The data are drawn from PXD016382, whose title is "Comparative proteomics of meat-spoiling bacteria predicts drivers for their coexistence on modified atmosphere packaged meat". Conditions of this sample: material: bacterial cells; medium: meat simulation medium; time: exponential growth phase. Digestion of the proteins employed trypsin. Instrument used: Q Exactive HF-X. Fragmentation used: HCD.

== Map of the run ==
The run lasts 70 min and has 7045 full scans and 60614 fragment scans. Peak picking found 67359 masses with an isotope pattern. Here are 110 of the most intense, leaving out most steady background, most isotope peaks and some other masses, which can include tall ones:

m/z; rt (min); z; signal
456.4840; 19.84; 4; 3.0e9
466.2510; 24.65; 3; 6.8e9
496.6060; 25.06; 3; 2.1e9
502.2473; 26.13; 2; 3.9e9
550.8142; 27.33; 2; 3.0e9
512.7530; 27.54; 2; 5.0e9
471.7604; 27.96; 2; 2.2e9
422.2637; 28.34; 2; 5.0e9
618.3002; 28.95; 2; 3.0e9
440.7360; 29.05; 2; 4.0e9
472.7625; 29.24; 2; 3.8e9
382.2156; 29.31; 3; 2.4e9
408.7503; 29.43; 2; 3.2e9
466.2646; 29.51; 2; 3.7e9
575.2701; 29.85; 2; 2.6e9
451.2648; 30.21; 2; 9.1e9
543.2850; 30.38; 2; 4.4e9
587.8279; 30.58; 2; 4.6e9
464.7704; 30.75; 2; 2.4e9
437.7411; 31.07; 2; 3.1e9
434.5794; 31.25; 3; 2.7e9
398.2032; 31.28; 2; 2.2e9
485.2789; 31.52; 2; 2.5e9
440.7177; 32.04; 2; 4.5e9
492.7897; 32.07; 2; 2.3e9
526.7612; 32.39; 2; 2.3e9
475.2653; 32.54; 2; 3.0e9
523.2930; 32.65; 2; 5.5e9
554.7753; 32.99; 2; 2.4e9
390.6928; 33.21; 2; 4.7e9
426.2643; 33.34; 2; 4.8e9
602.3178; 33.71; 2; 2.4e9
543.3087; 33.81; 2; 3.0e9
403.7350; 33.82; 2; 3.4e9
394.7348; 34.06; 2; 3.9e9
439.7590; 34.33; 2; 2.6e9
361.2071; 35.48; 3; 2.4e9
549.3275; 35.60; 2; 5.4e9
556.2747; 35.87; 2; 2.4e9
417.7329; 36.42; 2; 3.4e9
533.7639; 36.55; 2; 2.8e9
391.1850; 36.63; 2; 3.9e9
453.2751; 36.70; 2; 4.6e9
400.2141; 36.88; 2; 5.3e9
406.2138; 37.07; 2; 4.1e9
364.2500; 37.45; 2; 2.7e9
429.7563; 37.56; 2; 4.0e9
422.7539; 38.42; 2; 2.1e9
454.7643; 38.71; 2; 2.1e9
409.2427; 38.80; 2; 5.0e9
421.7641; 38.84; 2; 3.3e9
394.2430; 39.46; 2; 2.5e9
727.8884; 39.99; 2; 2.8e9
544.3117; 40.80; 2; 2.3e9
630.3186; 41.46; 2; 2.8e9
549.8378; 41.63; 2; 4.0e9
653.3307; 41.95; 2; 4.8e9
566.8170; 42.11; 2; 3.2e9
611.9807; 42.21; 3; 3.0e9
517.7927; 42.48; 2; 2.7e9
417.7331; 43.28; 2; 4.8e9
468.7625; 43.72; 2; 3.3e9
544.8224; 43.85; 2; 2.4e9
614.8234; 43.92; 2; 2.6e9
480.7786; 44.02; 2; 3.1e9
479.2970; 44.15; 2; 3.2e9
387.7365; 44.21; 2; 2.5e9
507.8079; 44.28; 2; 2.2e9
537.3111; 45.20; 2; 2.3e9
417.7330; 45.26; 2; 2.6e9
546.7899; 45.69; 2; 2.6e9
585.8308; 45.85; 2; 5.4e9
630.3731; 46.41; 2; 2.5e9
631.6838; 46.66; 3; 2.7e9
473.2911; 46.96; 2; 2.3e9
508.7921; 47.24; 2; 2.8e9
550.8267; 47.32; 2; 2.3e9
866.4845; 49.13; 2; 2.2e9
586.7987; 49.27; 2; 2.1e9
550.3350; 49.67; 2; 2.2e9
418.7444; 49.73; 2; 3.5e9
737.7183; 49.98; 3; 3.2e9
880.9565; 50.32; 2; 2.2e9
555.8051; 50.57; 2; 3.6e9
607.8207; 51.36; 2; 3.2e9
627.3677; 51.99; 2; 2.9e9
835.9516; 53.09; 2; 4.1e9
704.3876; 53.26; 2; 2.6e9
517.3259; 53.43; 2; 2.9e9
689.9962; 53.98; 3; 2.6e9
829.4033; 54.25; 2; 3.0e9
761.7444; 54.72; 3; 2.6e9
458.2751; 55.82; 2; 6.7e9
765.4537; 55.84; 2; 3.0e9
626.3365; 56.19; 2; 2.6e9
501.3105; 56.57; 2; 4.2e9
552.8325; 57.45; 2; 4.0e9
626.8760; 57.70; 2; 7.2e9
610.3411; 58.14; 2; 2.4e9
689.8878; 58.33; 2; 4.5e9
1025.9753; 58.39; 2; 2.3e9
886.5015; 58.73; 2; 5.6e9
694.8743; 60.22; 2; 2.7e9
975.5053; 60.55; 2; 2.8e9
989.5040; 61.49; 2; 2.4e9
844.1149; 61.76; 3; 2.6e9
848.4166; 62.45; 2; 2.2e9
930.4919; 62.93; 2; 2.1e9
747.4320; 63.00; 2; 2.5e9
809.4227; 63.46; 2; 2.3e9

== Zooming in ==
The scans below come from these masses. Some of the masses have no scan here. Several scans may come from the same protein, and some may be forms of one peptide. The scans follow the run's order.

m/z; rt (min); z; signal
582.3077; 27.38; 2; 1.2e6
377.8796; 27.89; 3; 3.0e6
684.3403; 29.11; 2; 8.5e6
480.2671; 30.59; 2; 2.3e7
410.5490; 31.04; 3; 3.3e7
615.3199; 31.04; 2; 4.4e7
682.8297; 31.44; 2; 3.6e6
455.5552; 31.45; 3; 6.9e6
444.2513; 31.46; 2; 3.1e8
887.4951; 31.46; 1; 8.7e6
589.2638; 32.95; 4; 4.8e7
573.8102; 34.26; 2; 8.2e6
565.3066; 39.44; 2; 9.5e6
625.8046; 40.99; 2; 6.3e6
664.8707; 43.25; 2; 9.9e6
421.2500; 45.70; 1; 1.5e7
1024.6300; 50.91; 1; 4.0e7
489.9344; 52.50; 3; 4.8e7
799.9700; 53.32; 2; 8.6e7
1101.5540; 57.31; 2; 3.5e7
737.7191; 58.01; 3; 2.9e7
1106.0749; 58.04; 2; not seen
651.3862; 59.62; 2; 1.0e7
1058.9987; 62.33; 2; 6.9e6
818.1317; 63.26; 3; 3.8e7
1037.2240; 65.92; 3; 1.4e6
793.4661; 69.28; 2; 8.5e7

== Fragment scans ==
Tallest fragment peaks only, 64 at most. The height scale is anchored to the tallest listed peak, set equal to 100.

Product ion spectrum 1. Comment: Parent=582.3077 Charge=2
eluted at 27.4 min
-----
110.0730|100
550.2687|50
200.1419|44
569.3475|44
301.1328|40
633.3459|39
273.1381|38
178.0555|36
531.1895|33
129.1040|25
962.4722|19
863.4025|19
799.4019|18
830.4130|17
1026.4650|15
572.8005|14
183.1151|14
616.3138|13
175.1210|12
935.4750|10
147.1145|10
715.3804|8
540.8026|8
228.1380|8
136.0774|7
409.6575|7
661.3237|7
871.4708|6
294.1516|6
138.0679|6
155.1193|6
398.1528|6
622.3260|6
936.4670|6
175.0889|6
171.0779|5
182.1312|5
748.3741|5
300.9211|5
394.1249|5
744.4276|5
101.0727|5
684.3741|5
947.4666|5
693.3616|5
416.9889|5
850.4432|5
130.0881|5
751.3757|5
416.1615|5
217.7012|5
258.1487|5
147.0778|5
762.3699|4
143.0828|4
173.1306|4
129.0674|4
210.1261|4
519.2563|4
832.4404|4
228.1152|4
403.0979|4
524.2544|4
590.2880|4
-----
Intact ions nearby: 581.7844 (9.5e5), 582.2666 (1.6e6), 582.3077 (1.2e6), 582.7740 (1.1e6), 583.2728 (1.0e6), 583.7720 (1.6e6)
Leading candidate: QVGANASLQM[Oxidation]K selected as M+1
Confidence: likely, 65%
Source protein: Deoxyribose-specific ABC transporter, permease protein (C122C_1066, A0ABM9V4P5), if the peptide is right
Peak identities: {"a1": 101.0727, "y1-H2O": 129.1040, "y1-NH3": 130.0881, "y1": 147.1145, "a2": 200.1419, "b2-H2O": 210.1261, "b2": 228.1380, "y2": 294.1516, "b6-NH3": 524.2544, "precursor-H2O^2": 572.8005, "y5": 622.3260, "y6": 693.3616, "y9-CH4SO": 871.4708, "y9": 935.4750}

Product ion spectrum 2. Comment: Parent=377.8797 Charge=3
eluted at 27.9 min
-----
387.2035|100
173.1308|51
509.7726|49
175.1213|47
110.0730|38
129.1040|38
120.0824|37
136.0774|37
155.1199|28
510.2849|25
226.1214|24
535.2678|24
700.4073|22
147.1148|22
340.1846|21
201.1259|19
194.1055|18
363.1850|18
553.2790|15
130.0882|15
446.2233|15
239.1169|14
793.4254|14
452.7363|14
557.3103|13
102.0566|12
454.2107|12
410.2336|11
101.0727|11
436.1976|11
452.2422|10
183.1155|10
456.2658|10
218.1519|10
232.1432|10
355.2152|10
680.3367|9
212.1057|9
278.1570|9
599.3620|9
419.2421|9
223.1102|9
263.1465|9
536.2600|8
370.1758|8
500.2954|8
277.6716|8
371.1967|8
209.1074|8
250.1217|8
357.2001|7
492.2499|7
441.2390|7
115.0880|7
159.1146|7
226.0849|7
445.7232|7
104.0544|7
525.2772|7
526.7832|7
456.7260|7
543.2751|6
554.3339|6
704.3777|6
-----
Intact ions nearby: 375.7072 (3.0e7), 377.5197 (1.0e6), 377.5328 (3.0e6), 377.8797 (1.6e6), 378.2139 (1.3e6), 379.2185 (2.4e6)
Leading candidate: LPQLHQHMK
Confidence: near certain, 99%
Source protein: Glycosyltransferase (C122C_0280, A0A9Q3SXD2)
Peak identities: {"imm(Q)": 101.0727, "imm(M)": 104.0544, "imm(H)": 110.0730, "y1-H2O": 129.1040, "y1-NH3": 130.0882, "y1": 147.1148, "y2": 278.1570, "y8^3": 340.1846, "y7-NH3^2": 452.7363, "y8^2": 509.7726, "y4": 543.2751, "y5": 680.3367, "y6": 793.4254}

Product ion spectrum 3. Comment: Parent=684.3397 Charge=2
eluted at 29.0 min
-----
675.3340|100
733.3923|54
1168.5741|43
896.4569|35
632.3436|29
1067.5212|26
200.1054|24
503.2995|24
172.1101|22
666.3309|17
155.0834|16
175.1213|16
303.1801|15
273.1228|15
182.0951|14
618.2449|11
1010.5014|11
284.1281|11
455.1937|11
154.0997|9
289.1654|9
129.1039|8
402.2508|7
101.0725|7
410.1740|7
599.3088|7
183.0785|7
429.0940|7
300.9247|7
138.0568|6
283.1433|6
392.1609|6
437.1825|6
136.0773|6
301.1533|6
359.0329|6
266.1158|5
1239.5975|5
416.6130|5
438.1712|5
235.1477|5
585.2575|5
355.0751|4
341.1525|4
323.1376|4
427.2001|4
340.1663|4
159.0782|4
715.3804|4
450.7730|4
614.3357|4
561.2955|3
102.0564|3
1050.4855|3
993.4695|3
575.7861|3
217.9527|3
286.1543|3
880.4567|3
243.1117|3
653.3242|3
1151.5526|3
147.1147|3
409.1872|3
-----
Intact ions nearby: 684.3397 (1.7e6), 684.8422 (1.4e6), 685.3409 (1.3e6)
Leading candidate: QATGNYTETVQR
Confidence: near certain, 99%
Source protein: Glycosyltransferase (C122C_0280, A0A9Q3SXD2)
Peak identities: {"a1": 101.0725, "imm(E)": 102.0564, "imm(Y)": 136.0773, "internal TG": 159.0782, "a2": 172.1101, "y1": 175.1213, "b2-H2O": 182.0951, "b2-NH3": 183.0785, "b2": 200.1054, "internal TGN": 273.1228, "b3-H2O": 283.1433, "b3-NH3": 284.1281, "y2-NH3": 286.1543, "b3": 301.1533, "y2": 303.1801, "b4-H2O": 340.1663, "b4-NH3": 341.1525, "y3": 402.2508, "b5-NH3": 455.1937, "y4": 503.2995, "y10-H2O^2": 575.7861, "y5-H2O": 614.3357, "y5": 632.3436, "precursor-H2O^2": 675.3340, "y6-H2O": 715.3804, "y6": 733.3923, "y7": 896.4569, "y8-NH3": 993.4695, "y8": 1010.5014, "y9": 1067.5212, "y10-NH3": 1151.5526, "y10": 1168.5741}

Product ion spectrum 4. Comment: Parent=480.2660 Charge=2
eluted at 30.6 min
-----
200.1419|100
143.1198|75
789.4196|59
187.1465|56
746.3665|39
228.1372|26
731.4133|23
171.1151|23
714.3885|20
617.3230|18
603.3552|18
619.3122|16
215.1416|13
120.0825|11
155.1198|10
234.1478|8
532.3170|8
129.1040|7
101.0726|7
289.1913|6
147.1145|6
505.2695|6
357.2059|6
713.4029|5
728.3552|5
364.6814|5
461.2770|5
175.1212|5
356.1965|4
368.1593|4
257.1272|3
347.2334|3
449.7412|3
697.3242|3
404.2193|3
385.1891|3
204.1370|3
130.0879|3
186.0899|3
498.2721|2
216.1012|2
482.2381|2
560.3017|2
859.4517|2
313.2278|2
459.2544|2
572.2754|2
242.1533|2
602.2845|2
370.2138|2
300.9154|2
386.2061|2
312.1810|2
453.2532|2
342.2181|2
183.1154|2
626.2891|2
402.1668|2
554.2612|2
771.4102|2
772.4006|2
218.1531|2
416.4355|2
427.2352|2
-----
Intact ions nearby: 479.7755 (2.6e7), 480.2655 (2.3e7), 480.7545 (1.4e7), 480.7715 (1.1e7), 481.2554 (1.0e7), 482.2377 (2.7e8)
Leading candidate: AVGLNTDAAK
Confidence: near certain, 99%
Source protein: Deoxyribose-specific ABC transporter, permease protein (C122C_1066, A0ABM9V4P5)
Peak identities: {"y1-H2O": 129.1040, "y1-NH3": 130.0879, "a2": 143.1198, "y1": 147.1145, "b2": 171.1151, "a3": 200.1419, "internal NT": 216.1012, "y2": 218.1531, "b3": 228.1372, "y3": 289.1913, "y4-H2O": 386.2061, "internal NTDA": 402.1668, "y4": 404.2193, "y5": 505.2695, "y6-NH3": 602.2845, "y6": 619.3122, "y7-H2O": 714.3885, "y8-H2O": 771.4102, "y8-NH3": 772.4006, "y8": 789.4196}

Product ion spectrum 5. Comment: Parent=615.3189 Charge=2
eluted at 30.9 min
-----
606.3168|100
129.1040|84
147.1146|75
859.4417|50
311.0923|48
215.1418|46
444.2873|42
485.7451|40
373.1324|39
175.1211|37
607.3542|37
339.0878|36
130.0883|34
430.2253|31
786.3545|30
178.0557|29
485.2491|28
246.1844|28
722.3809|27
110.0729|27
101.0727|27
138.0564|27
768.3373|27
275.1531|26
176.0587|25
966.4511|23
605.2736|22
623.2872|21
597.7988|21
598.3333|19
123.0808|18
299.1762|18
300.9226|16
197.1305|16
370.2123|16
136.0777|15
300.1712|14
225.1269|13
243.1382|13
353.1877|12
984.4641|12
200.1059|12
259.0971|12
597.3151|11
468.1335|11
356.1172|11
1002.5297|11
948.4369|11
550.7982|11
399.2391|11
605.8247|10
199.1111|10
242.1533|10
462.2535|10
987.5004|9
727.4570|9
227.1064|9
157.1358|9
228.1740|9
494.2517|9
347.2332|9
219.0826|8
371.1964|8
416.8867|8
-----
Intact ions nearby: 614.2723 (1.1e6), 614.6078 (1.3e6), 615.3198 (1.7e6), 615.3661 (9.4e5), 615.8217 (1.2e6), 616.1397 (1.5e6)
Leading candidate: ELQHDYPTVK
Confidence: near certain, 99%
Source protein: DegV family protein (C122C_1288, A0A9Q3SYF3)
Peak identities: {"imm(Q)": 101.0727, "imm(H)": 110.0729, "y1-H2O": 129.1040, "y1-NH3": 130.0883, "imm(Y)": 136.0777, "y1": 147.1146, "internal PT": 199.1111, "a2": 215.1418, "b2-H2O": 225.1269, "y2-H2O": 228.1740, "internal LQ": 242.1533, "b2": 243.1382, "y2": 246.1844, "y3": 347.2332, "b3-H2O": 353.1877, "b3": 371.1964, "y7^2": 430.2253, "y4": 444.2873, "y8-H2O^2": 485.2491, "y8-NH3^2": 485.7451, "y8^2": 494.2517, "y9^2": 550.7982, "b5-H2O": 605.2736, "precursor-H2O^2": 606.3168, "y5": 607.3542, "b5": 623.2872, "y6": 722.3809, "b6-H2O": 768.3373, "b6": 786.3545, "y7": 859.4417, "b8-H2O": 966.4511, "b8": 984.4641, "y8": 987.5004}

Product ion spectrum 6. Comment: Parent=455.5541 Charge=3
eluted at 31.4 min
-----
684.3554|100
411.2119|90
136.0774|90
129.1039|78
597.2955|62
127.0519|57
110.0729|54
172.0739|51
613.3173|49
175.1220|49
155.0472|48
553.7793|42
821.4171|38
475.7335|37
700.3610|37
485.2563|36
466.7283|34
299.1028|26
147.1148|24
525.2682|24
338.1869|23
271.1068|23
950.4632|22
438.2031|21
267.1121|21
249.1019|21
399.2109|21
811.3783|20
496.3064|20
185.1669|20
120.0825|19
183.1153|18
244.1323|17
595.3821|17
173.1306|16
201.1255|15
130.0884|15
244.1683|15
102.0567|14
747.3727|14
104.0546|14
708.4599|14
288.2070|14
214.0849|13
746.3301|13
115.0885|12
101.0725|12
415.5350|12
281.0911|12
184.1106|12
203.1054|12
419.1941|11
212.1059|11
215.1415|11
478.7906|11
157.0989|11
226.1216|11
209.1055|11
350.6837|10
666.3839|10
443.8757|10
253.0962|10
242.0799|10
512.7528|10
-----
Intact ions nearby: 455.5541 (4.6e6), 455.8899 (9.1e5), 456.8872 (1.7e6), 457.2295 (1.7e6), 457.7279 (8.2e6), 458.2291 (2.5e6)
Leading candidate: GNSGVEHAQFYR
Confidence: near certain, 99%
Source protein: Glycosyltransferase (C122C_0280, A0A9Q3SXD2)
Peak identities: {"imm(Q)": 101.0725, "imm(E)": 102.0567, "imm(H)": 110.0729, "imm(F)": 120.0825, "internal GV-CO": 129.1039, "imm(Y)": 136.0774, "b2-NH3": 155.0472, "internal GV": 157.0989, "b2": 172.0739, "y1": 175.1220, "internal HA": 209.1055, "internal SGV-H2O": 226.1216, "b3-NH3": 242.0799, "internal SGV": 244.1323, "internal EH-H2O": 249.1019, "internal EH": 267.1121, "b4-NH3": 299.1028, "y2": 338.1869, "y6^2": 411.2119, "y7-H2O^2": 466.7283, "y7^2": 475.7335, "y3": 485.2563, "y8^2": 525.2682, "y9^2": 553.7793, "y10^2": 597.2955, "y4": 613.3173, "y5": 684.3554, "y6": 821.4171, "y7": 950.4632}

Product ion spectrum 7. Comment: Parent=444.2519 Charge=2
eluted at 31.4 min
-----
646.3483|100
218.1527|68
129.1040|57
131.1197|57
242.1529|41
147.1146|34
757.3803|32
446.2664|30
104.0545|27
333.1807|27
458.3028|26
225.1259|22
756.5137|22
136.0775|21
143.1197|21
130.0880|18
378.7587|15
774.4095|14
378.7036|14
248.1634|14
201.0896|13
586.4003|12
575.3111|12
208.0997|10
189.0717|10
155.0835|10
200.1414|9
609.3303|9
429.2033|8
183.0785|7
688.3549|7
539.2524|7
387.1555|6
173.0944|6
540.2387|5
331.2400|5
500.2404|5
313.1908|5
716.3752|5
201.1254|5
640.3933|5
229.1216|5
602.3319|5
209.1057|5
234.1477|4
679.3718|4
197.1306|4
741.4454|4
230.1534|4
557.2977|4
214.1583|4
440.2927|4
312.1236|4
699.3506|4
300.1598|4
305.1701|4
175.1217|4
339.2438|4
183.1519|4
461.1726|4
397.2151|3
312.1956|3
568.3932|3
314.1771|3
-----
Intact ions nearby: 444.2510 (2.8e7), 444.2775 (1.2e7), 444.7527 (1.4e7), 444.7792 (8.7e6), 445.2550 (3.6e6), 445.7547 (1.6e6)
Leading candidate: LQAEIDAK
Confidence: near certain, 99%
Source protein: DUF4044 domain-containing protein (C122C_1901, A0A9Q3XTK3)
Peak identities: {"y1-H2O": 129.1040, "y1-NH3": 130.0880, "y1": 147.1146, "internal AE-CO": 173.0944, "internal AE-H2O": 183.0785, "y2-H2O": 200.1414, "internal AE": 201.0896, "y2-NH3": 201.1254, "a2": 214.1583, "y2": 218.1527, "b2-NH3": 225.1259, "internal ID": 229.1216, "b2": 242.1529, "internal IDA": 300.1598, "b3": 313.1908, "internal AEI": 314.1771, "y3": 333.1807, "y7-H2O^2": 378.7036, "internal AEID": 429.2033, "y4": 446.2664, "y5-H2O": 557.2977, "y5": 575.3111, "y6": 646.3483, "y7-NH3": 757.3803, "y7": 774.4095}
Likely also present: MGIKPITK (2+, m/z 444.28): b2 189.0717, y2 248.1634, y4 458.3028, y5 586.4003, b6 640.3933, b7 741.4454

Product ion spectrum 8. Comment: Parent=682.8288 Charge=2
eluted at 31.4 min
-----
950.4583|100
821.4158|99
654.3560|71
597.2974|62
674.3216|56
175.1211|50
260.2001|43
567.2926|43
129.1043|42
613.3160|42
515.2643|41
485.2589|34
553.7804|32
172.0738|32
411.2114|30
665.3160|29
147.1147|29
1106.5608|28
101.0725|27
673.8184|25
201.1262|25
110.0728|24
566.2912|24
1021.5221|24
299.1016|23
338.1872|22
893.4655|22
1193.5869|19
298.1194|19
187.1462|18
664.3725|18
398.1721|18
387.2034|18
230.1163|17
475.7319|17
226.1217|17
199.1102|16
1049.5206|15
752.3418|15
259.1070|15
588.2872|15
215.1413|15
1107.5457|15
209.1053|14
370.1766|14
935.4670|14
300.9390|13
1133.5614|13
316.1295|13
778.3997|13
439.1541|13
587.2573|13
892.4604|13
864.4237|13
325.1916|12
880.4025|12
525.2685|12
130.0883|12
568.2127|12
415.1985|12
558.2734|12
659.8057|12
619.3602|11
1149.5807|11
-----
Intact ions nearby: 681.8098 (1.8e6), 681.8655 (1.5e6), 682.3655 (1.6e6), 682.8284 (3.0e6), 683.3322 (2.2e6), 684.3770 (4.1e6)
Same neutral mass as scan 6, at another charge and at about the same time. Recurring here: scan 6's y4, y6, y6^2, y7, y7^2, y8^2, y9^2 and y10^2.
Leading candidate: GNSGVEHAQFYR
Confidence: near certain, 99%
Source protein: Glycosyltransferase (C122C_0280, A0A9Q3SXD2)
Peak identities: {"imm(Q)": 101.0725, "imm(H)": 110.0728, "b2": 172.0738, "y1": 175.1211, "internal HA": 209.1053, "b3": 259.1070, "b4-H2O": 298.1194, "b4-NH3": 299.1016, "b4": 316.1295, "y2": 338.1872, "a5": 387.2034, "b5-NH3": 398.1721, "y6^2": 411.2114, "b5": 415.1985, "y7^2": 475.7319, "y3": 485.2589, "y8^2": 525.2685, "y9^2": 553.7804, "b11-NH3^2": 587.2573, "y10-H2O^2": 588.2872, "y10^2": 597.2974, "y4": 613.3160, "precursor-H2O^2": 673.8184, "precursor-NH3^2": 674.3216, "b8": 752.3418, "y6": 821.4158, "b9": 880.4025, "y7": 950.4583, "y8": 1049.5206, "y9": 1106.5608, "y10": 1193.5869}

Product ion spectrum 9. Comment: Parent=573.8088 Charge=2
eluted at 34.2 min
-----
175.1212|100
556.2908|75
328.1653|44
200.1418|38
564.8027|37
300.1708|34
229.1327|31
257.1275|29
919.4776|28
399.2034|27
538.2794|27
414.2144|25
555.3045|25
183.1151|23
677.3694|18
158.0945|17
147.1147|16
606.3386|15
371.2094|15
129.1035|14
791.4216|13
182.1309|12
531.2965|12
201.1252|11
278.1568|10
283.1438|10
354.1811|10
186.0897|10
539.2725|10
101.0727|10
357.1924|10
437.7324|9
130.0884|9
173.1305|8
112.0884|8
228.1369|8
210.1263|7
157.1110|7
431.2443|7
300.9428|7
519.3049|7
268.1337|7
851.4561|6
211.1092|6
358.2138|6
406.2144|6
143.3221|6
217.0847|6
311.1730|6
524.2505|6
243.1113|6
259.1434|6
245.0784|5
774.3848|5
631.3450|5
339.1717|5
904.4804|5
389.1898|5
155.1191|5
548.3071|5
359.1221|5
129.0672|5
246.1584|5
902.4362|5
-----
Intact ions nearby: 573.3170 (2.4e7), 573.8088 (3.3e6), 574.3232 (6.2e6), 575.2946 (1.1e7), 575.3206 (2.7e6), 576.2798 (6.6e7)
Leading candidate: QVGANASLQMK
Confidence: near certain, 99%
Source protein: Deoxyribose-specific ABC transporter, permease protein (C122C_1066, A0ABM9V4P5)
Peak identities: {"a1": 101.0727, "y1-H2O": 129.1035, "y1-NH3": 130.0884, "y1": 147.1147, "a2": 200.1418, "b2-H2O": 210.1263, "b2-NH3": 211.1092, "b2": 228.1369, "internal GAN": 243.1113, "internal ANA": 257.1275, "b3-NH3": 268.1337, "y2": 278.1568, "b4-NH3": 339.1717, "y3-NH3": 389.1898, "y3": 406.2144, "y4": 519.3049, "b6-NH3": 524.2505, "precursor-H2O^2": 564.8027, "y5": 606.3386, "y6": 677.3694, "y7-NH3": 774.3848, "y7": 791.4216, "b9-H2O": 851.4561, "y9-NH3": 902.4362, "y9": 919.4776}

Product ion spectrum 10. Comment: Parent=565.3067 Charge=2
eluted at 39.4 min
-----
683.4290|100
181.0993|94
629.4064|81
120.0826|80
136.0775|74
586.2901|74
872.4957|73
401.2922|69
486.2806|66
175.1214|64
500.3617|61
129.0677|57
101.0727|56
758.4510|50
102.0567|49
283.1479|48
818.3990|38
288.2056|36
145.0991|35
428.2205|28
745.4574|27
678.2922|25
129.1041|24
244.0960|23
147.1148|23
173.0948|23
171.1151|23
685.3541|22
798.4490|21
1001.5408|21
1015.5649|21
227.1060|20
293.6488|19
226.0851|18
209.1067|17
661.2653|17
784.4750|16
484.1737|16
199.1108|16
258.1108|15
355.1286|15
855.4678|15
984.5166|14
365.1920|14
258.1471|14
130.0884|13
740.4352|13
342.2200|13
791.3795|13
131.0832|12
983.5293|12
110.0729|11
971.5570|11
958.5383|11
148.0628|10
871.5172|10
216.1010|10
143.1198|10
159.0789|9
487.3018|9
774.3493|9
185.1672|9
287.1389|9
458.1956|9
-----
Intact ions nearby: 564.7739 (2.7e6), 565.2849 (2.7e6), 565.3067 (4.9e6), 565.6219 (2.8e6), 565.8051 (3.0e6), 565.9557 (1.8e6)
Leading candidate: GAENEEVLIR
Confidence: very likely, 90%
Source protein: Glycosyltransferase (C122C_0280, A0A9Q3SXD2)
Peak identities: {"a2": 101.0727, "imm(E)": 102.0567, "b2": 129.0677, "y1": 175.1214, "b3": 258.1108, "y2": 288.2056, "b4-NH3": 355.1286, "y3": 401.2922, "b5-NH3": 484.1737, "y4": 500.3617, "y5": 629.4064, "y6-H2O": 740.4352, "y6": 758.4510, "y7-NH3": 855.4678, "y7": 872.4957, "y8-H2O": 983.5293, "y8-NH3": 984.5166, "y8": 1001.5408}

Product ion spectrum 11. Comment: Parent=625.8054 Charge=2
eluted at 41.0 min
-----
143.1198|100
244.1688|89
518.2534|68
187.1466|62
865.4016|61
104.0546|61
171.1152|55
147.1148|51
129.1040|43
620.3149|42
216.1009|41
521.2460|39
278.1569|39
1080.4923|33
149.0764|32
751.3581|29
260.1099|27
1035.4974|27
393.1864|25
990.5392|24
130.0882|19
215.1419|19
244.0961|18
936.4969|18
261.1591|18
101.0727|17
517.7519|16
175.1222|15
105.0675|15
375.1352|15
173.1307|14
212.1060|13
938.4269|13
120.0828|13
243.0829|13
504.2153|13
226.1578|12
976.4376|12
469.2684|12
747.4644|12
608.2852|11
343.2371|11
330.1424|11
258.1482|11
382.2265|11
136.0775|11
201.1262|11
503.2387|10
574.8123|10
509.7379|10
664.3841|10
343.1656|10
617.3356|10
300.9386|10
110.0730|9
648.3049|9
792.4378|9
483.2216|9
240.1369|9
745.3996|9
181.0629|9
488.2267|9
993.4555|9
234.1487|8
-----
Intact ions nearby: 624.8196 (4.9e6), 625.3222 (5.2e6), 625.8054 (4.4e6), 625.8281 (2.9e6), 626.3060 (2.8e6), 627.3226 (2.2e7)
Leading candidate: GLSQNMVQDMK
Confidence: near certain, 99%
Source protein: Glycosyltransferase (C122C_0280, A0A9Q3SXD2)
Peak identities: {"imm(Q)": 101.0727, "imm(M)": 104.0546, "y1-H2O": 129.1040, "y1-NH3": 130.0882, "a2": 143.1198, "y1": 147.1148, "b2": 171.1152, "internal LS-CO": 173.1307, "internal LS": 201.1262, "internal SQ": 216.1009, "b3-H2O": 240.1369, "internal QD": 244.0961, "b3": 258.1482, "y2": 278.1569, "internal SQN": 330.1424, "internal VQD": 343.1656, "internal QDM": 375.1352, "y3": 393.1864, "b5-NH3": 483.2216, "y8-H2O^2": 488.2267, "y4-H2O": 503.2387, "y4-NH3": 504.2153, "y4": 521.2460, "y5": 620.3149, "y6": 751.3581, "y7": 865.4016, "y8-NH3": 976.4376, "y8": 993.4555, "y9": 1080.4923}

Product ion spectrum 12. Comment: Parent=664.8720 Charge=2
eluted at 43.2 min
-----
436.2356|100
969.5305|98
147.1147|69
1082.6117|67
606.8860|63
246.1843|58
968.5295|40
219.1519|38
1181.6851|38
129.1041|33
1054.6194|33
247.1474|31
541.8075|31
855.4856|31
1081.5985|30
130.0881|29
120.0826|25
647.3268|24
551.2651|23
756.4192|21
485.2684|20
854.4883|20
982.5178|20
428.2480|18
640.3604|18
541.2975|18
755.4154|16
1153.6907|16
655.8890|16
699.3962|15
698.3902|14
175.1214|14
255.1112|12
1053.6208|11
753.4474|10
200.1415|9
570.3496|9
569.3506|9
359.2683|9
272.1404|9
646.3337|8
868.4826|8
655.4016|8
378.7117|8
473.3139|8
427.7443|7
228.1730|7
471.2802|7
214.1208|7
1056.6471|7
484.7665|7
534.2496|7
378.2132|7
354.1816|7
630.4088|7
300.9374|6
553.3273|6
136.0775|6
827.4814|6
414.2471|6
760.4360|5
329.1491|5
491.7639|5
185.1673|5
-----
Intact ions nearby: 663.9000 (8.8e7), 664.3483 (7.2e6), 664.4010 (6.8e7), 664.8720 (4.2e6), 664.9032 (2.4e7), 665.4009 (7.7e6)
Leading candidate: FVVNDISHLQR selected as M+1
Confidence: very likely, 90%
Source protein: DegV family protein (C122C_1288, A0A9Q3SYF3)
Peak identities: {"imm(F)": 120.0826, "y1": 175.1214, "a2": 219.1519, "b2": 247.1474, "y8^2": 491.7639, "y9^2": 541.2975, "y4": 553.3273, "y5": 640.3604, "y6": 753.4474, "y7": 868.4826, "y8": 982.5178, "y9": 1081.5985}

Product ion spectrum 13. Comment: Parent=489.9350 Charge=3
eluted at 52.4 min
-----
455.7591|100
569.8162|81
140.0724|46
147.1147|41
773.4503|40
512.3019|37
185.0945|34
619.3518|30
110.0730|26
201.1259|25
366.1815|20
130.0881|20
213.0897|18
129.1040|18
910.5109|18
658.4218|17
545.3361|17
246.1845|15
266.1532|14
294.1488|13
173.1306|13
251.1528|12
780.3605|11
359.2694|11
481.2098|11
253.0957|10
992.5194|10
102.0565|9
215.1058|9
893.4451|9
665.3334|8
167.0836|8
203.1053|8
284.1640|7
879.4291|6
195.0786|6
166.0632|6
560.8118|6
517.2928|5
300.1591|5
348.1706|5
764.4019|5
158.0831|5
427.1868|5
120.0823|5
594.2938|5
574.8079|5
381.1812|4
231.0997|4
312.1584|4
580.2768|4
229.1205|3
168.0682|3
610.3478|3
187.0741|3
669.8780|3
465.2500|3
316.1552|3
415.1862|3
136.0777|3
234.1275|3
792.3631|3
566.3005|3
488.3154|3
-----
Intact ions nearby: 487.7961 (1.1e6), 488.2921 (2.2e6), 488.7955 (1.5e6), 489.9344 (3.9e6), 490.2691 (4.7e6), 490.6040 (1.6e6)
Leading candidate: ETVDIHDLGELVK
Confidence: near certain, 99%
Source protein: DegV family protein (C122C_1288, A0A9Q3SYF3)
Peak identities: {"a1": 102.0565, "imm(H)": 110.0730, "y1-H2O": 129.1040, "y1-NH3": 130.0881, "y1": 147.1147, "internal TV-CO": 173.1306, "internal GE": 187.0741, "internal TV": 201.1259, "a2": 203.1053, "b2-H2O": 213.0897, "internal VD": 215.1058, "internal DI": 229.1205, "b2": 231.0997, "y2": 246.1845, "internal IH": 251.1528, "internal HD": 253.0957, "internal LGE": 300.1591, "b3-H2O": 312.1584, "internal TVD": 316.1552, "y3": 359.2694, "internal DIH": 366.1815, "internal DLGE": 415.1862, "b4-H2O": 427.1868, "y8^2": 455.7591, "internal VDIH": 465.2500, "internal DIHD": 481.2098, "y4": 488.3154, "y9^2": 512.3019, "y5": 545.3361, "y10-H2O^2": 560.8118, "y10^2": 569.8162, "y11-H2O^2": 610.3478, "y11^2": 619.3518, "y6": 658.4218, "y12^2": 669.8780, "y7": 773.4503, "b7-H2O": 792.3631, "y8": 910.5109}

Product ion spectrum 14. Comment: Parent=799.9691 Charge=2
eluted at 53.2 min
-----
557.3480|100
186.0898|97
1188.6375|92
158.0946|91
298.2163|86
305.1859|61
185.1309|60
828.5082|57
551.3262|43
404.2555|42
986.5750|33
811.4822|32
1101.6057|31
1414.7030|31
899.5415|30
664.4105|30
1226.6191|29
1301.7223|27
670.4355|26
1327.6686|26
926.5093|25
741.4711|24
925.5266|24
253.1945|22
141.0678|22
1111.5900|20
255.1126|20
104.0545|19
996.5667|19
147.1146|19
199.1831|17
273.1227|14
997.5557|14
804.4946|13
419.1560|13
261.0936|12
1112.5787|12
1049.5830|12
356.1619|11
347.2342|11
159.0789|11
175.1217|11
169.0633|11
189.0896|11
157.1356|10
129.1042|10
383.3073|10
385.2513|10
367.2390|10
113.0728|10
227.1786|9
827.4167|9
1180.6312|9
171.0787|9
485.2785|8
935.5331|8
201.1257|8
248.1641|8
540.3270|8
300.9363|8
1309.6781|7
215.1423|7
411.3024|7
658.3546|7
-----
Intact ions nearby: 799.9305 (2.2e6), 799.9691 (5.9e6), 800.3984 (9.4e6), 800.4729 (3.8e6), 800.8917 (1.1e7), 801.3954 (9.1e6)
Leading candidate: IAIISDSASAIPATIR
Confidence: near certain, 99%
Source protein: DegV family protein (C122C_1288, A0A9Q3SYF3)
Peak identities: {"internal SA-H2O": 141.0678, "a2": 157.1356, "y1-NH3": 158.0946, "internal SA": 159.0789, "y1": 175.1217, "b2": 185.1309, "internal II-CO": 199.1831, "internal IS": 201.1257, "internal TI": 215.1423, "internal II": 227.1786, "b3": 298.2163, "a4": 383.3073, "internal AIIS": 385.2513, "b4": 411.3024, "y10-NH3^2": 485.2785, "y5-NH3": 540.3270, "y5": 557.3480, "y6": 670.4355, "y7": 741.4711, "y8-NH3": 811.4822, "y8": 828.5082, "y9": 899.5415, "y10": 986.5750, "y11": 1101.6057, "y12": 1188.6375, "y13": 1301.7223}
Likely also present: NASTDDANFLFVGTK (2+, m/z 800.40): y1 147.1146, b2 186.0898, y2 248.1641, b3 273.1227, y3 305.1859, y4 404.2555, y5 551.3262, y6 664.4105, y8 925.5266, y9 996.5667, y10 1111.5900, y11 1226.6191, y12 1327.6686, y13 1414.7030

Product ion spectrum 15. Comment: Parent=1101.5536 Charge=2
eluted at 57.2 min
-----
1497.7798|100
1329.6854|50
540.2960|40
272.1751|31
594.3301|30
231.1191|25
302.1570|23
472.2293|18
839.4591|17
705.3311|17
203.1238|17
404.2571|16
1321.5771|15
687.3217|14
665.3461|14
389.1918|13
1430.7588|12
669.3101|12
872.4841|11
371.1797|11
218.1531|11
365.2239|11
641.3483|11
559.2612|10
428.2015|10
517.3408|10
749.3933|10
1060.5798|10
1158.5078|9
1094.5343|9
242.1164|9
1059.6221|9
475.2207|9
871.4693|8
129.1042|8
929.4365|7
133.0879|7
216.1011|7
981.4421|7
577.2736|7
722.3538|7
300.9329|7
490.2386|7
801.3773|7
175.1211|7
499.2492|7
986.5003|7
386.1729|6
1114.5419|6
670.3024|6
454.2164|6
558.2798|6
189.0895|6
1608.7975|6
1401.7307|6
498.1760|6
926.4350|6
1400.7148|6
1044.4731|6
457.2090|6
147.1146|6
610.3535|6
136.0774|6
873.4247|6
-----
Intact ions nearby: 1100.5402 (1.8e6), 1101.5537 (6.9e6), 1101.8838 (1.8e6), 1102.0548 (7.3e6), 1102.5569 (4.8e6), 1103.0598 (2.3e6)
Leading candidate: MVASTSQPAPGDWEEVLSVAK
Confidence: near certain, 99%
Source protein: DegV family protein (C122C_1288, A0A9Q3SYF3)
Peak identities: {"y1-H2O": 129.1042, "y1": 147.1146, "internal ST": 189.0895, "a2": 203.1238, "internal SQ": 216.1011, "y2": 218.1531, "b2": 231.1191, "b3": 302.1570, "b4-H2O": 371.1797, "b4": 389.1918, "y4": 404.2571, "b5-H2O": 472.2293, "b5": 490.2386, "y5": 517.3408, "b6-H2O": 559.2612, "b6": 577.2736, "y12^2": 665.3461, "b7-H2O": 687.3217, "b7": 705.3311, "y14^2": 749.3933, "b9": 873.4247, "y19^2": 986.5003, "y9": 1060.5798, "y12": 1329.6854, "y13": 1400.7148, "y14": 1497.7798, "y15-NH3": 1608.7975}

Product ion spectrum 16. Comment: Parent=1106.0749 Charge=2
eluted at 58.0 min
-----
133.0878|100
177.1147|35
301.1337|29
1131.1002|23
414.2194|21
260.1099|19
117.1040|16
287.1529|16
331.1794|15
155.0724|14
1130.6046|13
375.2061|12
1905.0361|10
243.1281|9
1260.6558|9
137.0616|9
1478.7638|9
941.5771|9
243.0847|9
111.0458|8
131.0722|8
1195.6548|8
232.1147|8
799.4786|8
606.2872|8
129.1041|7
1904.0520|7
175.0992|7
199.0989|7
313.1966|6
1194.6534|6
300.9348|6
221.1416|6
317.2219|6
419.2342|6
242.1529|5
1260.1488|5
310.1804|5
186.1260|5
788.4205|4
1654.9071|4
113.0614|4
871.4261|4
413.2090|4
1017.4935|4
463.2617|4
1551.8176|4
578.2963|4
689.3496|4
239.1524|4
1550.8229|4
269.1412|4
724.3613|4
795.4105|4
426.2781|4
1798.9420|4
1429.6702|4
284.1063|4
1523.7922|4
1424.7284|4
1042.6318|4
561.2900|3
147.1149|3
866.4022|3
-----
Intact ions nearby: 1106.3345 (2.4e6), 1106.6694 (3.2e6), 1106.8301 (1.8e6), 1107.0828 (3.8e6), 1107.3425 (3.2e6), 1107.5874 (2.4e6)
Leading candidate: YHIFQVNDPIIFGEEVYK
Confidence: very likely, 90%
Source protein: DegV family protein (C122C_1288, A0A9Q3SYF3)
Peak identities: {"y1-H2O": 129.1041, "y1": 147.1149, "b2": 301.1337, "y2": 310.1804, "b3": 414.2194, "b4": 561.2900, "b5": 689.3496, "y6": 724.3613, "b6": 788.4205, "y7": 871.4261, "b8": 1017.4935, "y10": 1194.6534, "y10 13C": 1195.6548}

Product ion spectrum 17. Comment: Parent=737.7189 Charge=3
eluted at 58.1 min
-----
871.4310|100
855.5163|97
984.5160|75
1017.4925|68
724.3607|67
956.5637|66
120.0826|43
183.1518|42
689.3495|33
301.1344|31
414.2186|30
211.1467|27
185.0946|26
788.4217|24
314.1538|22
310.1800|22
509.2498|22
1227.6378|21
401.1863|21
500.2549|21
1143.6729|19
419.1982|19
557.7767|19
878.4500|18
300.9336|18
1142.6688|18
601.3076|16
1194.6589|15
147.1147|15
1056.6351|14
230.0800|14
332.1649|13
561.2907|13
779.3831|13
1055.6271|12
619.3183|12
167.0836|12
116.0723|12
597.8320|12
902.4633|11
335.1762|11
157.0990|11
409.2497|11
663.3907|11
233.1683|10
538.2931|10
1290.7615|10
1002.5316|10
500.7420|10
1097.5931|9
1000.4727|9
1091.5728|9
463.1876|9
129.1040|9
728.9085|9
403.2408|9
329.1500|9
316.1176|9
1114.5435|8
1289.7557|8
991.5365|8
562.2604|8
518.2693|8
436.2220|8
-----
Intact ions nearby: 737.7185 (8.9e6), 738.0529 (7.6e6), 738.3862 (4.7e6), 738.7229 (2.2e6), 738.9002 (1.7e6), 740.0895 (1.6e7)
Same neutral mass as scan 16, at another charge and at about the same time. Recurring here: that scan's b5, b6, b8, y1, y2, y6, y7 and y10.
Leading candidate: YHIFQVNDPIIFGEEVYK
Confidence: near certain, 99%
Source protein: DegV family protein (C122C_1288, A0A9Q3SYF3)
Peak identities: {"imm(F)": 120.0826, "y1-H2O": 129.1040, "y1": 147.1147, "internal PI-CO": 183.1518, "internal PI": 211.1467, "internal ND": 230.0800, "b2": 301.1344, "y2": 310.1800, "internal GEE": 316.1176, "internal VND": 329.1500, "y3": 409.2497, "b3": 414.2186, "y7^2": 436.2220, "internal FGEE": 463.1876, "b8^2": 509.2498, "y4": 538.2931, "b9^2": 557.7767, "b4": 561.2907, "y10^2": 597.8320, "b5": 689.3495, "y6": 724.3607, "b6": 788.4217, "y7": 871.4310, "b7": 902.4633, "y8": 984.5160, "b8-NH3": 1000.4727, "b8": 1017.4925, "y9": 1097.5931, "b9": 1114.5435, "y10": 1194.6589, "b10": 1227.6378}

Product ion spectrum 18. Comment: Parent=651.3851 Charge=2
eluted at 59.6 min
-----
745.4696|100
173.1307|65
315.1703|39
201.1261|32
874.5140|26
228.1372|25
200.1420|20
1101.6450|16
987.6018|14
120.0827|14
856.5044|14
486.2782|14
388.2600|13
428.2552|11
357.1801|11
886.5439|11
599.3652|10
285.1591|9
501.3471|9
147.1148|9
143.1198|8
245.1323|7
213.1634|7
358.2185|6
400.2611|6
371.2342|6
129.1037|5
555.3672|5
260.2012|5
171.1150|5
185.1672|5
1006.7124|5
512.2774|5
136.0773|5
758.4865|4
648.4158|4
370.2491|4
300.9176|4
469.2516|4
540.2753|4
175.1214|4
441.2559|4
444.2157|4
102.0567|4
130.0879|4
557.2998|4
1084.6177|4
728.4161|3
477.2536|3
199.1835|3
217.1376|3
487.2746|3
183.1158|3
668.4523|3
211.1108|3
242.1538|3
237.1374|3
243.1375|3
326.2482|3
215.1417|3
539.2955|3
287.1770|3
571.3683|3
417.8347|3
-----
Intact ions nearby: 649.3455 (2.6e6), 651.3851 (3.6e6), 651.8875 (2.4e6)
Leading candidate: SLNLEPFIQLK
Confidence: near certain, 99%
Source protein: Glycosyltransferase (C122C_0280, A0A9Q3SXD2)
Peak identities: {"imm(E)": 102.0567, "imm(F)": 120.0827, "y1-H2O": 129.1037, "y1-NH3": 130.0879, "y1": 147.1148, "a2": 173.1307, "b2-H2O": 183.1158, "internal LN-CO": 200.1420, "b2": 201.1261, "internal LE-CO": 215.1417, "internal PF-CO": 217.1376, "internal LN": 228.1372, "internal IQ": 242.1538, "internal LE": 243.1375, "internal PF": 245.1323, "y2": 260.2012, "a3": 287.1770, "b3": 315.1703, "internal NLE": 357.1801, "internal PFI": 358.2185, "y3-H2O": 370.2491, "y3-NH3": 371.2342, "y3": 388.2600, "a4": 400.2611, "b4": 428.2552, "internal PFIQ": 486.2782, "y4": 501.3471, "b5-NH3": 540.2753, "b5": 557.2998, "internal PFIQL": 599.3652, "y5": 648.4158, "y6": 745.4696, "y7-H2O": 856.5044, "y7": 874.5140, "y8": 987.6018, "y9-NH3": 1084.6177, "y9": 1101.6450}

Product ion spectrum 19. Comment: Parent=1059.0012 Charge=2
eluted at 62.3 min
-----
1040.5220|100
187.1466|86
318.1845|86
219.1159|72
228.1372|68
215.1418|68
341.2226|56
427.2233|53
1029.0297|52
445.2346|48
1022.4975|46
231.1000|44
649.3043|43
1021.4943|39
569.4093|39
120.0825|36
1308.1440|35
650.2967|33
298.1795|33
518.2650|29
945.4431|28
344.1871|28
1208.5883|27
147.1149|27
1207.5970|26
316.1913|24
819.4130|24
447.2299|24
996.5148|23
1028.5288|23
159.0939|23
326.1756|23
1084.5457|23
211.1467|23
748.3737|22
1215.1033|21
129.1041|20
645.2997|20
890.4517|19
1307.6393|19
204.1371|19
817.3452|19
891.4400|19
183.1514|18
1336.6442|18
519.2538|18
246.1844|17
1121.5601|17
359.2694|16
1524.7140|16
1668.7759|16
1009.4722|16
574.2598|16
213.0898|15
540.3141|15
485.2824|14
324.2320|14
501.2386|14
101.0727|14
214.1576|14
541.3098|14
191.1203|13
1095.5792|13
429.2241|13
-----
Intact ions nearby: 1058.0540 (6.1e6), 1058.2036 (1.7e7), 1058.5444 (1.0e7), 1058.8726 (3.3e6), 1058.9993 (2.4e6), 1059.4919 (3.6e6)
Leading candidate: FAVMGSGMQ[Deamidated]SVMAAVMAENGK
Confidence: very likely, 85%
Source protein: DegV family protein (C122C_1288, A0A9Q3SYF3)
Peak identities: {"imm(F)": 120.0825, "y1-H2O": 129.1041, "y1": 147.1149, "a2": 191.1203, "y2": 204.1371, "b2": 219.1159, "b3": 318.1845, "y4": 447.2299, "y5-NH3": 501.2386, "y5": 518.2650, "y6": 649.3043, "y7": 748.3737, "y8": 819.4130, "y9": 890.4517, "y10": 1021.4943, "y10 13C": 1022.4975, "y12": 1207.5970, "y13": 1336.6442, "y15": 1524.7140, "y17": 1668.7759}

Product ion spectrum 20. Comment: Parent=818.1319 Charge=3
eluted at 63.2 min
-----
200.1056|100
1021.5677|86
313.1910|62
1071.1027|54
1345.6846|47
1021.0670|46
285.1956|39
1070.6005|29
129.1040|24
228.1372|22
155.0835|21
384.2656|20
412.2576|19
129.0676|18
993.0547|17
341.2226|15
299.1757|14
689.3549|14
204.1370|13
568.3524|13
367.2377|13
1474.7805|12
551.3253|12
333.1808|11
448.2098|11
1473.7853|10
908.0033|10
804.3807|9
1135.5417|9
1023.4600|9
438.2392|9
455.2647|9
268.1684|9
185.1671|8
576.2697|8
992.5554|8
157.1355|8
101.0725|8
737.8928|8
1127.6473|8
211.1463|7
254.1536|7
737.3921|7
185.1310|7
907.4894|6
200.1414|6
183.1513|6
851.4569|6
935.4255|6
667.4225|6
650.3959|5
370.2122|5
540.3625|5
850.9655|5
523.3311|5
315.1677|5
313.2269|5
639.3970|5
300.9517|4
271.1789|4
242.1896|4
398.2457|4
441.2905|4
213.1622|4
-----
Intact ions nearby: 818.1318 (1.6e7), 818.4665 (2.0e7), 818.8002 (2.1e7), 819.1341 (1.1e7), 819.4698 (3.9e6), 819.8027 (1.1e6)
Leading candidate: GAALVGGLLNIKPILSMDIQDEGK
Confidence: near certain, 99%
Source protein: DegV family protein (C122C_1288, A0A9Q3SYF3)
Peak identities: {"a2": 101.0725, "b2": 129.0676, "y1-H2O": 129.1040, "internal AL-CO": 157.1355, "internal PI-CO": 183.1513, "internal AL": 185.1310, "internal LV-CO": 185.1671, "b3": 200.1056, "internal LN-CO": 200.1414, "y2": 204.1370, "internal PI": 211.1463, "internal LV": 213.1622, "internal LN": 228.1372, "internal IK": 242.1896, "a4": 285.1956, "b4": 313.1910, "y3-H2O": 315.1677, "y3": 333.1808, "internal LLN": 341.2226, "a5": 384.2656, "internal GLLN": 398.2457, "b5": 412.2576, "y4": 448.2098, "y5": 576.2697, "b8": 639.3970, "y6": 689.3549, "y13^2": 737.3921, "y13^2 13C": 737.8928, "y7": 804.3807, "y15^2": 850.9655, "y8": 935.4255, "y18^2": 992.5554, "y18^2 13C": 993.0547, "y19^2": 1021.0670, "y19^2 13C": 1021.5677, "y20^2": 1070.6005, "y20^2 13C": 1071.1027, "y10": 1135.5417, "y12": 1345.6846, "y13": 1473.7853, "y13 13C": 1474.7805}

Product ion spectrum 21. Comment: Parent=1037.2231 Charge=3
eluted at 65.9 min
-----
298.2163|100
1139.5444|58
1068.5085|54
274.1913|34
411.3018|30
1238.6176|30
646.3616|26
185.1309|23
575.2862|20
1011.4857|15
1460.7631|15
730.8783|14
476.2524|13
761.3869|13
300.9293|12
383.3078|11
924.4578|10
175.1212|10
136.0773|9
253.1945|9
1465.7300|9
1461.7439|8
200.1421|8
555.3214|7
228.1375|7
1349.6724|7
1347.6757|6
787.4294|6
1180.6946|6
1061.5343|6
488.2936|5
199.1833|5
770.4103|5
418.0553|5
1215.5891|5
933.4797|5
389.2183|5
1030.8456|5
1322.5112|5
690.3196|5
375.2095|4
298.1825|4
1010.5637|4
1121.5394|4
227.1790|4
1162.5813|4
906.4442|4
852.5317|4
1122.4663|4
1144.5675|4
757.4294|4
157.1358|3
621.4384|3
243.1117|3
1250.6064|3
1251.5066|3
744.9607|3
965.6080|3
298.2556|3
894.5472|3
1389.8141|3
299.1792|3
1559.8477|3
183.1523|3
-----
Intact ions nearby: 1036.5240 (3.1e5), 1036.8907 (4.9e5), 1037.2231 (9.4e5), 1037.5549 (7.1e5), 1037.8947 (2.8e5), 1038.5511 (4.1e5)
Leading candidate: ALIIPISSGISGAYQTANLVAGSYDGLSDVR selected as M+1
Confidence: likely, 80%
Lower-ranked matches: ALIIPISSGISGAYQ[Deamidated]TANLVAGSYDGLSDVR [long shot, 10%]; ALIIPISSGISGAYQTAN[Deamidated]LVAGSYDGLSDVR [long shot, 5%]
The extra dalton could be deamidation or an isotope peak.
Source protein: DegV family protein (C122C_1288, A0A9Q3SYF3)
Peak identities, taking the likeliest candidate: {"imm(Y)": 136.0773, "a2": 157.1358, "y1": 175.1212, "b2": 185.1309, "internal LI-CO": 199.1833, "internal NL-CO": 200.1421, "internal LI": 227.1790, "internal NL": 228.1375, "y2": 274.1913, "internal PIS": 298.1825, "b3": 298.2163, "a4": 383.3078, "y3": 389.2183, "b4": 411.3018, "y4": 476.2524, "internal PISSGI": 555.3214, "b6": 621.4384, "y6": 646.3616, "y7": 761.3869, "b9": 852.5317, "y8-H2O": 906.4442, "y8": 924.4578, "b10": 965.6080, "y9": 1011.4857, "y10": 1068.5085, "y11-H2O": 1121.5394, "y11": 1139.5444, "b13": 1180.6946, "y12": 1238.6176, "y27^2": 1349.6724, "y14": 1465.7300}

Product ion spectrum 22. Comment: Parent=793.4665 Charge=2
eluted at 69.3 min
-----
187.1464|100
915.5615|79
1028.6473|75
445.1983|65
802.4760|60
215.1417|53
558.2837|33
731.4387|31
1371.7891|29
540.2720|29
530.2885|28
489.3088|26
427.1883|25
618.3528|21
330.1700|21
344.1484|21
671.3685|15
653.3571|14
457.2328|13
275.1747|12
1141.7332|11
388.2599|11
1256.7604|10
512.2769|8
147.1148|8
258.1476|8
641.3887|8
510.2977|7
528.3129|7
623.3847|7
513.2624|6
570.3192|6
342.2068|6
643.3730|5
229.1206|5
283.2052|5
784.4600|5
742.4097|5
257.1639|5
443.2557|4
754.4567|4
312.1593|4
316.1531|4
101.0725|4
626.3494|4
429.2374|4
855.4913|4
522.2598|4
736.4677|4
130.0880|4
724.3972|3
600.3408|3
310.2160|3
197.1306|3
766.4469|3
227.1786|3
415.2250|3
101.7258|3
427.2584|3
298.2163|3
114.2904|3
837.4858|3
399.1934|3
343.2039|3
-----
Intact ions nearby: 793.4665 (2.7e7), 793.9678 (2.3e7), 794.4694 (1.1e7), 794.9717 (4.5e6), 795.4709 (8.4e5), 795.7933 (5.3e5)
Leading candidate: TLDDIIIALETLQK
Confidence: near certain, 99%
Source protein: DegV family protein (C122C_1288, A0A9Q3SYF3)
Peak identities: {"imm(Q)": 101.0725, "y1-NH3": 130.0880, "y1": 147.1148, "a2": 187.1464, "b2-H2O": 197.1306, "b2": 215.1417, "internal II": 227.1786, "internal LD": 229.1206, "y2-H2O": 257.1639, "y2-NH3": 258.1476, "y2": 275.1747, "internal IIA": 298.2163, "b3-H2O": 312.1593, "b3": 330.1700, "internal DII": 342.2068, "internal TLQ": 343.2039, "internal LDD": 344.1484, "y3": 388.2599, "internal ALET": 415.2250, "b4-H2O": 427.1883, "internal IALE": 427.2584, "b4": 445.1983, "internal LDDI": 457.2328, "y4": 489.3088, "a5": 530.2885, "b5-H2O": 540.2720, "b5": 558.2837, "y5-H2O": 600.3408, "y5": 618.3528, "a6": 643.3730, "b6-H2O": 653.3571, "b6": 671.3685, "y6": 731.4387, "b7-H2O": 766.4469, "b7": 784.4600, "y7": 802.4760, "b8-H2O": 837.4858, "b8": 855.4913, "y8": 915.5615, "y9": 1028.6473, "y10": 1141.7332, "y11": 1256.7604, "y12": 1371.7891}

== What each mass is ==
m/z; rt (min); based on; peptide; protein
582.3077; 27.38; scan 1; QVGANASLQM[Oxidation]K selected as M+1 (uncertain); Deoxyribose-specific ABC transporter, permease protein (A0ABM9V4P5), if the peptide is right
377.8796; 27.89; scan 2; LPQLHQHMK; Glycosyltransferase (A0A9Q3SXD2)
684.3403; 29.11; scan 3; QATGNYTETVQR; Glycosyltransferase (A0A9Q3SXD2)
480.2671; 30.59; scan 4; AVGLNTDAAK; Deoxyribose-specific ABC transporter, permease protein (A0ABM9V4P5)
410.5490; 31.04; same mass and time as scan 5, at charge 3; ELQHDYPTVK; DegV family protein (A0A9Q3SYF3)
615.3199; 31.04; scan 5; ELQHDYPTVK; DegV family protein (A0A9Q3SYF3)
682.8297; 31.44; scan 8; GNSGVEHAQFYR; Glycosyltransferase (A0A9Q3SXD2)
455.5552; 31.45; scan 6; GNSGVEHAQFYR; Glycosyltransferase (A0A9Q3SXD2)
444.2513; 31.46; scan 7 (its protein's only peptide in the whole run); LQAEIDAK; DUF4044 domain-containing protein (A0A9Q3XTK3) (rests on one peptide)
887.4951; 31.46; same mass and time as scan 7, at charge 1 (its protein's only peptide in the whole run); LQAEIDAK; DUF4044 domain-containing protein (A0A9Q3XTK3) (rests on one peptide)
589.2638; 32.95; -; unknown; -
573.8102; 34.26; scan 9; QVGANASLQMK; Deoxyribose-specific ABC transporter, permease protein (A0ABM9V4P5)
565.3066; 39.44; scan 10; GAENEEVLIR; Glycosyltransferase (A0A9Q3SXD2)
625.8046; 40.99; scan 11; GLSQNMVQDMK; Glycosyltransferase (A0A9Q3SXD2)
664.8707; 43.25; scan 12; FVVNDISHLQR selected as M+1; DegV family protein (A0A9Q3SYF3)
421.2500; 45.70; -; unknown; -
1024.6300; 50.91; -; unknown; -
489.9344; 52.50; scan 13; ETVDIHDLGELVK; DegV family protein (A0A9Q3SYF3)
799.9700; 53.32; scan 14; IAIISDSASAIPATIR; DegV family protein (A0A9Q3SYF3)
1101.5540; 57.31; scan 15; MVASTSQPAPGDWEEVLSVAK; DegV family protein (A0A9Q3SYF3)
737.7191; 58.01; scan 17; YHIFQVNDPIIFGEEVYK; DegV family protein (A0A9Q3SYF3)
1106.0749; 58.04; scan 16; YHIFQVNDPIIFGEEVYK; DegV family protein (A0A9Q3SYF3)
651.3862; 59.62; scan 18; SLNLEPFIQLK; Glycosyltransferase (A0A9Q3SXD2)
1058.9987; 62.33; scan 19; FAVMGSGMQ[Deamidated]SVMAAVMAENGK; DegV family protein (A0A9Q3SYF3)
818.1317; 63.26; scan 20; GAALVGGLLNIKPILSMDIQDEGK; DegV family protein (A0A9Q3SYF3)
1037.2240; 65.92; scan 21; ALIIPISSGISGAYQTANLVAGSYDGLSDVR selected as M+1 (uncertain); DegV family protein (A0A9Q3SYF3)
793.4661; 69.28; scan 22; TLDDIIIALETLQK; DegV family protein (A0A9Q3SYF3)

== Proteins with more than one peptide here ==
- Scans 2, 3, 6, 8, 10, 11 and 18: 6 peptides of Glycosyltransferase (C122C_0280, A0A9Q3SXD2). These scans cover residues 12-23, 42-50, 103-114, 198-207 and 353-374 of its 482 residues.
- Scans 4 and 9: 2 peptides of Deoxyribose-specific ABC transporter, permease protein (C122C_1066, A0ABM9V4P5). These scans cover residues 173-183 and 223-232 of its 378 residues. Scan 1 may belong here too.
- Scans 5, 12, 13, 14, 15, 16, 17, 19, 20, 21 and 22: 10 peptides of DegV family protein (C122C_1288, A0A9Q3SYF3). These scans cover residues 4-19, 22-52, 59-79, 86-116, 122-156, 162-172, 179-202 and 253-262 of its 293 residues.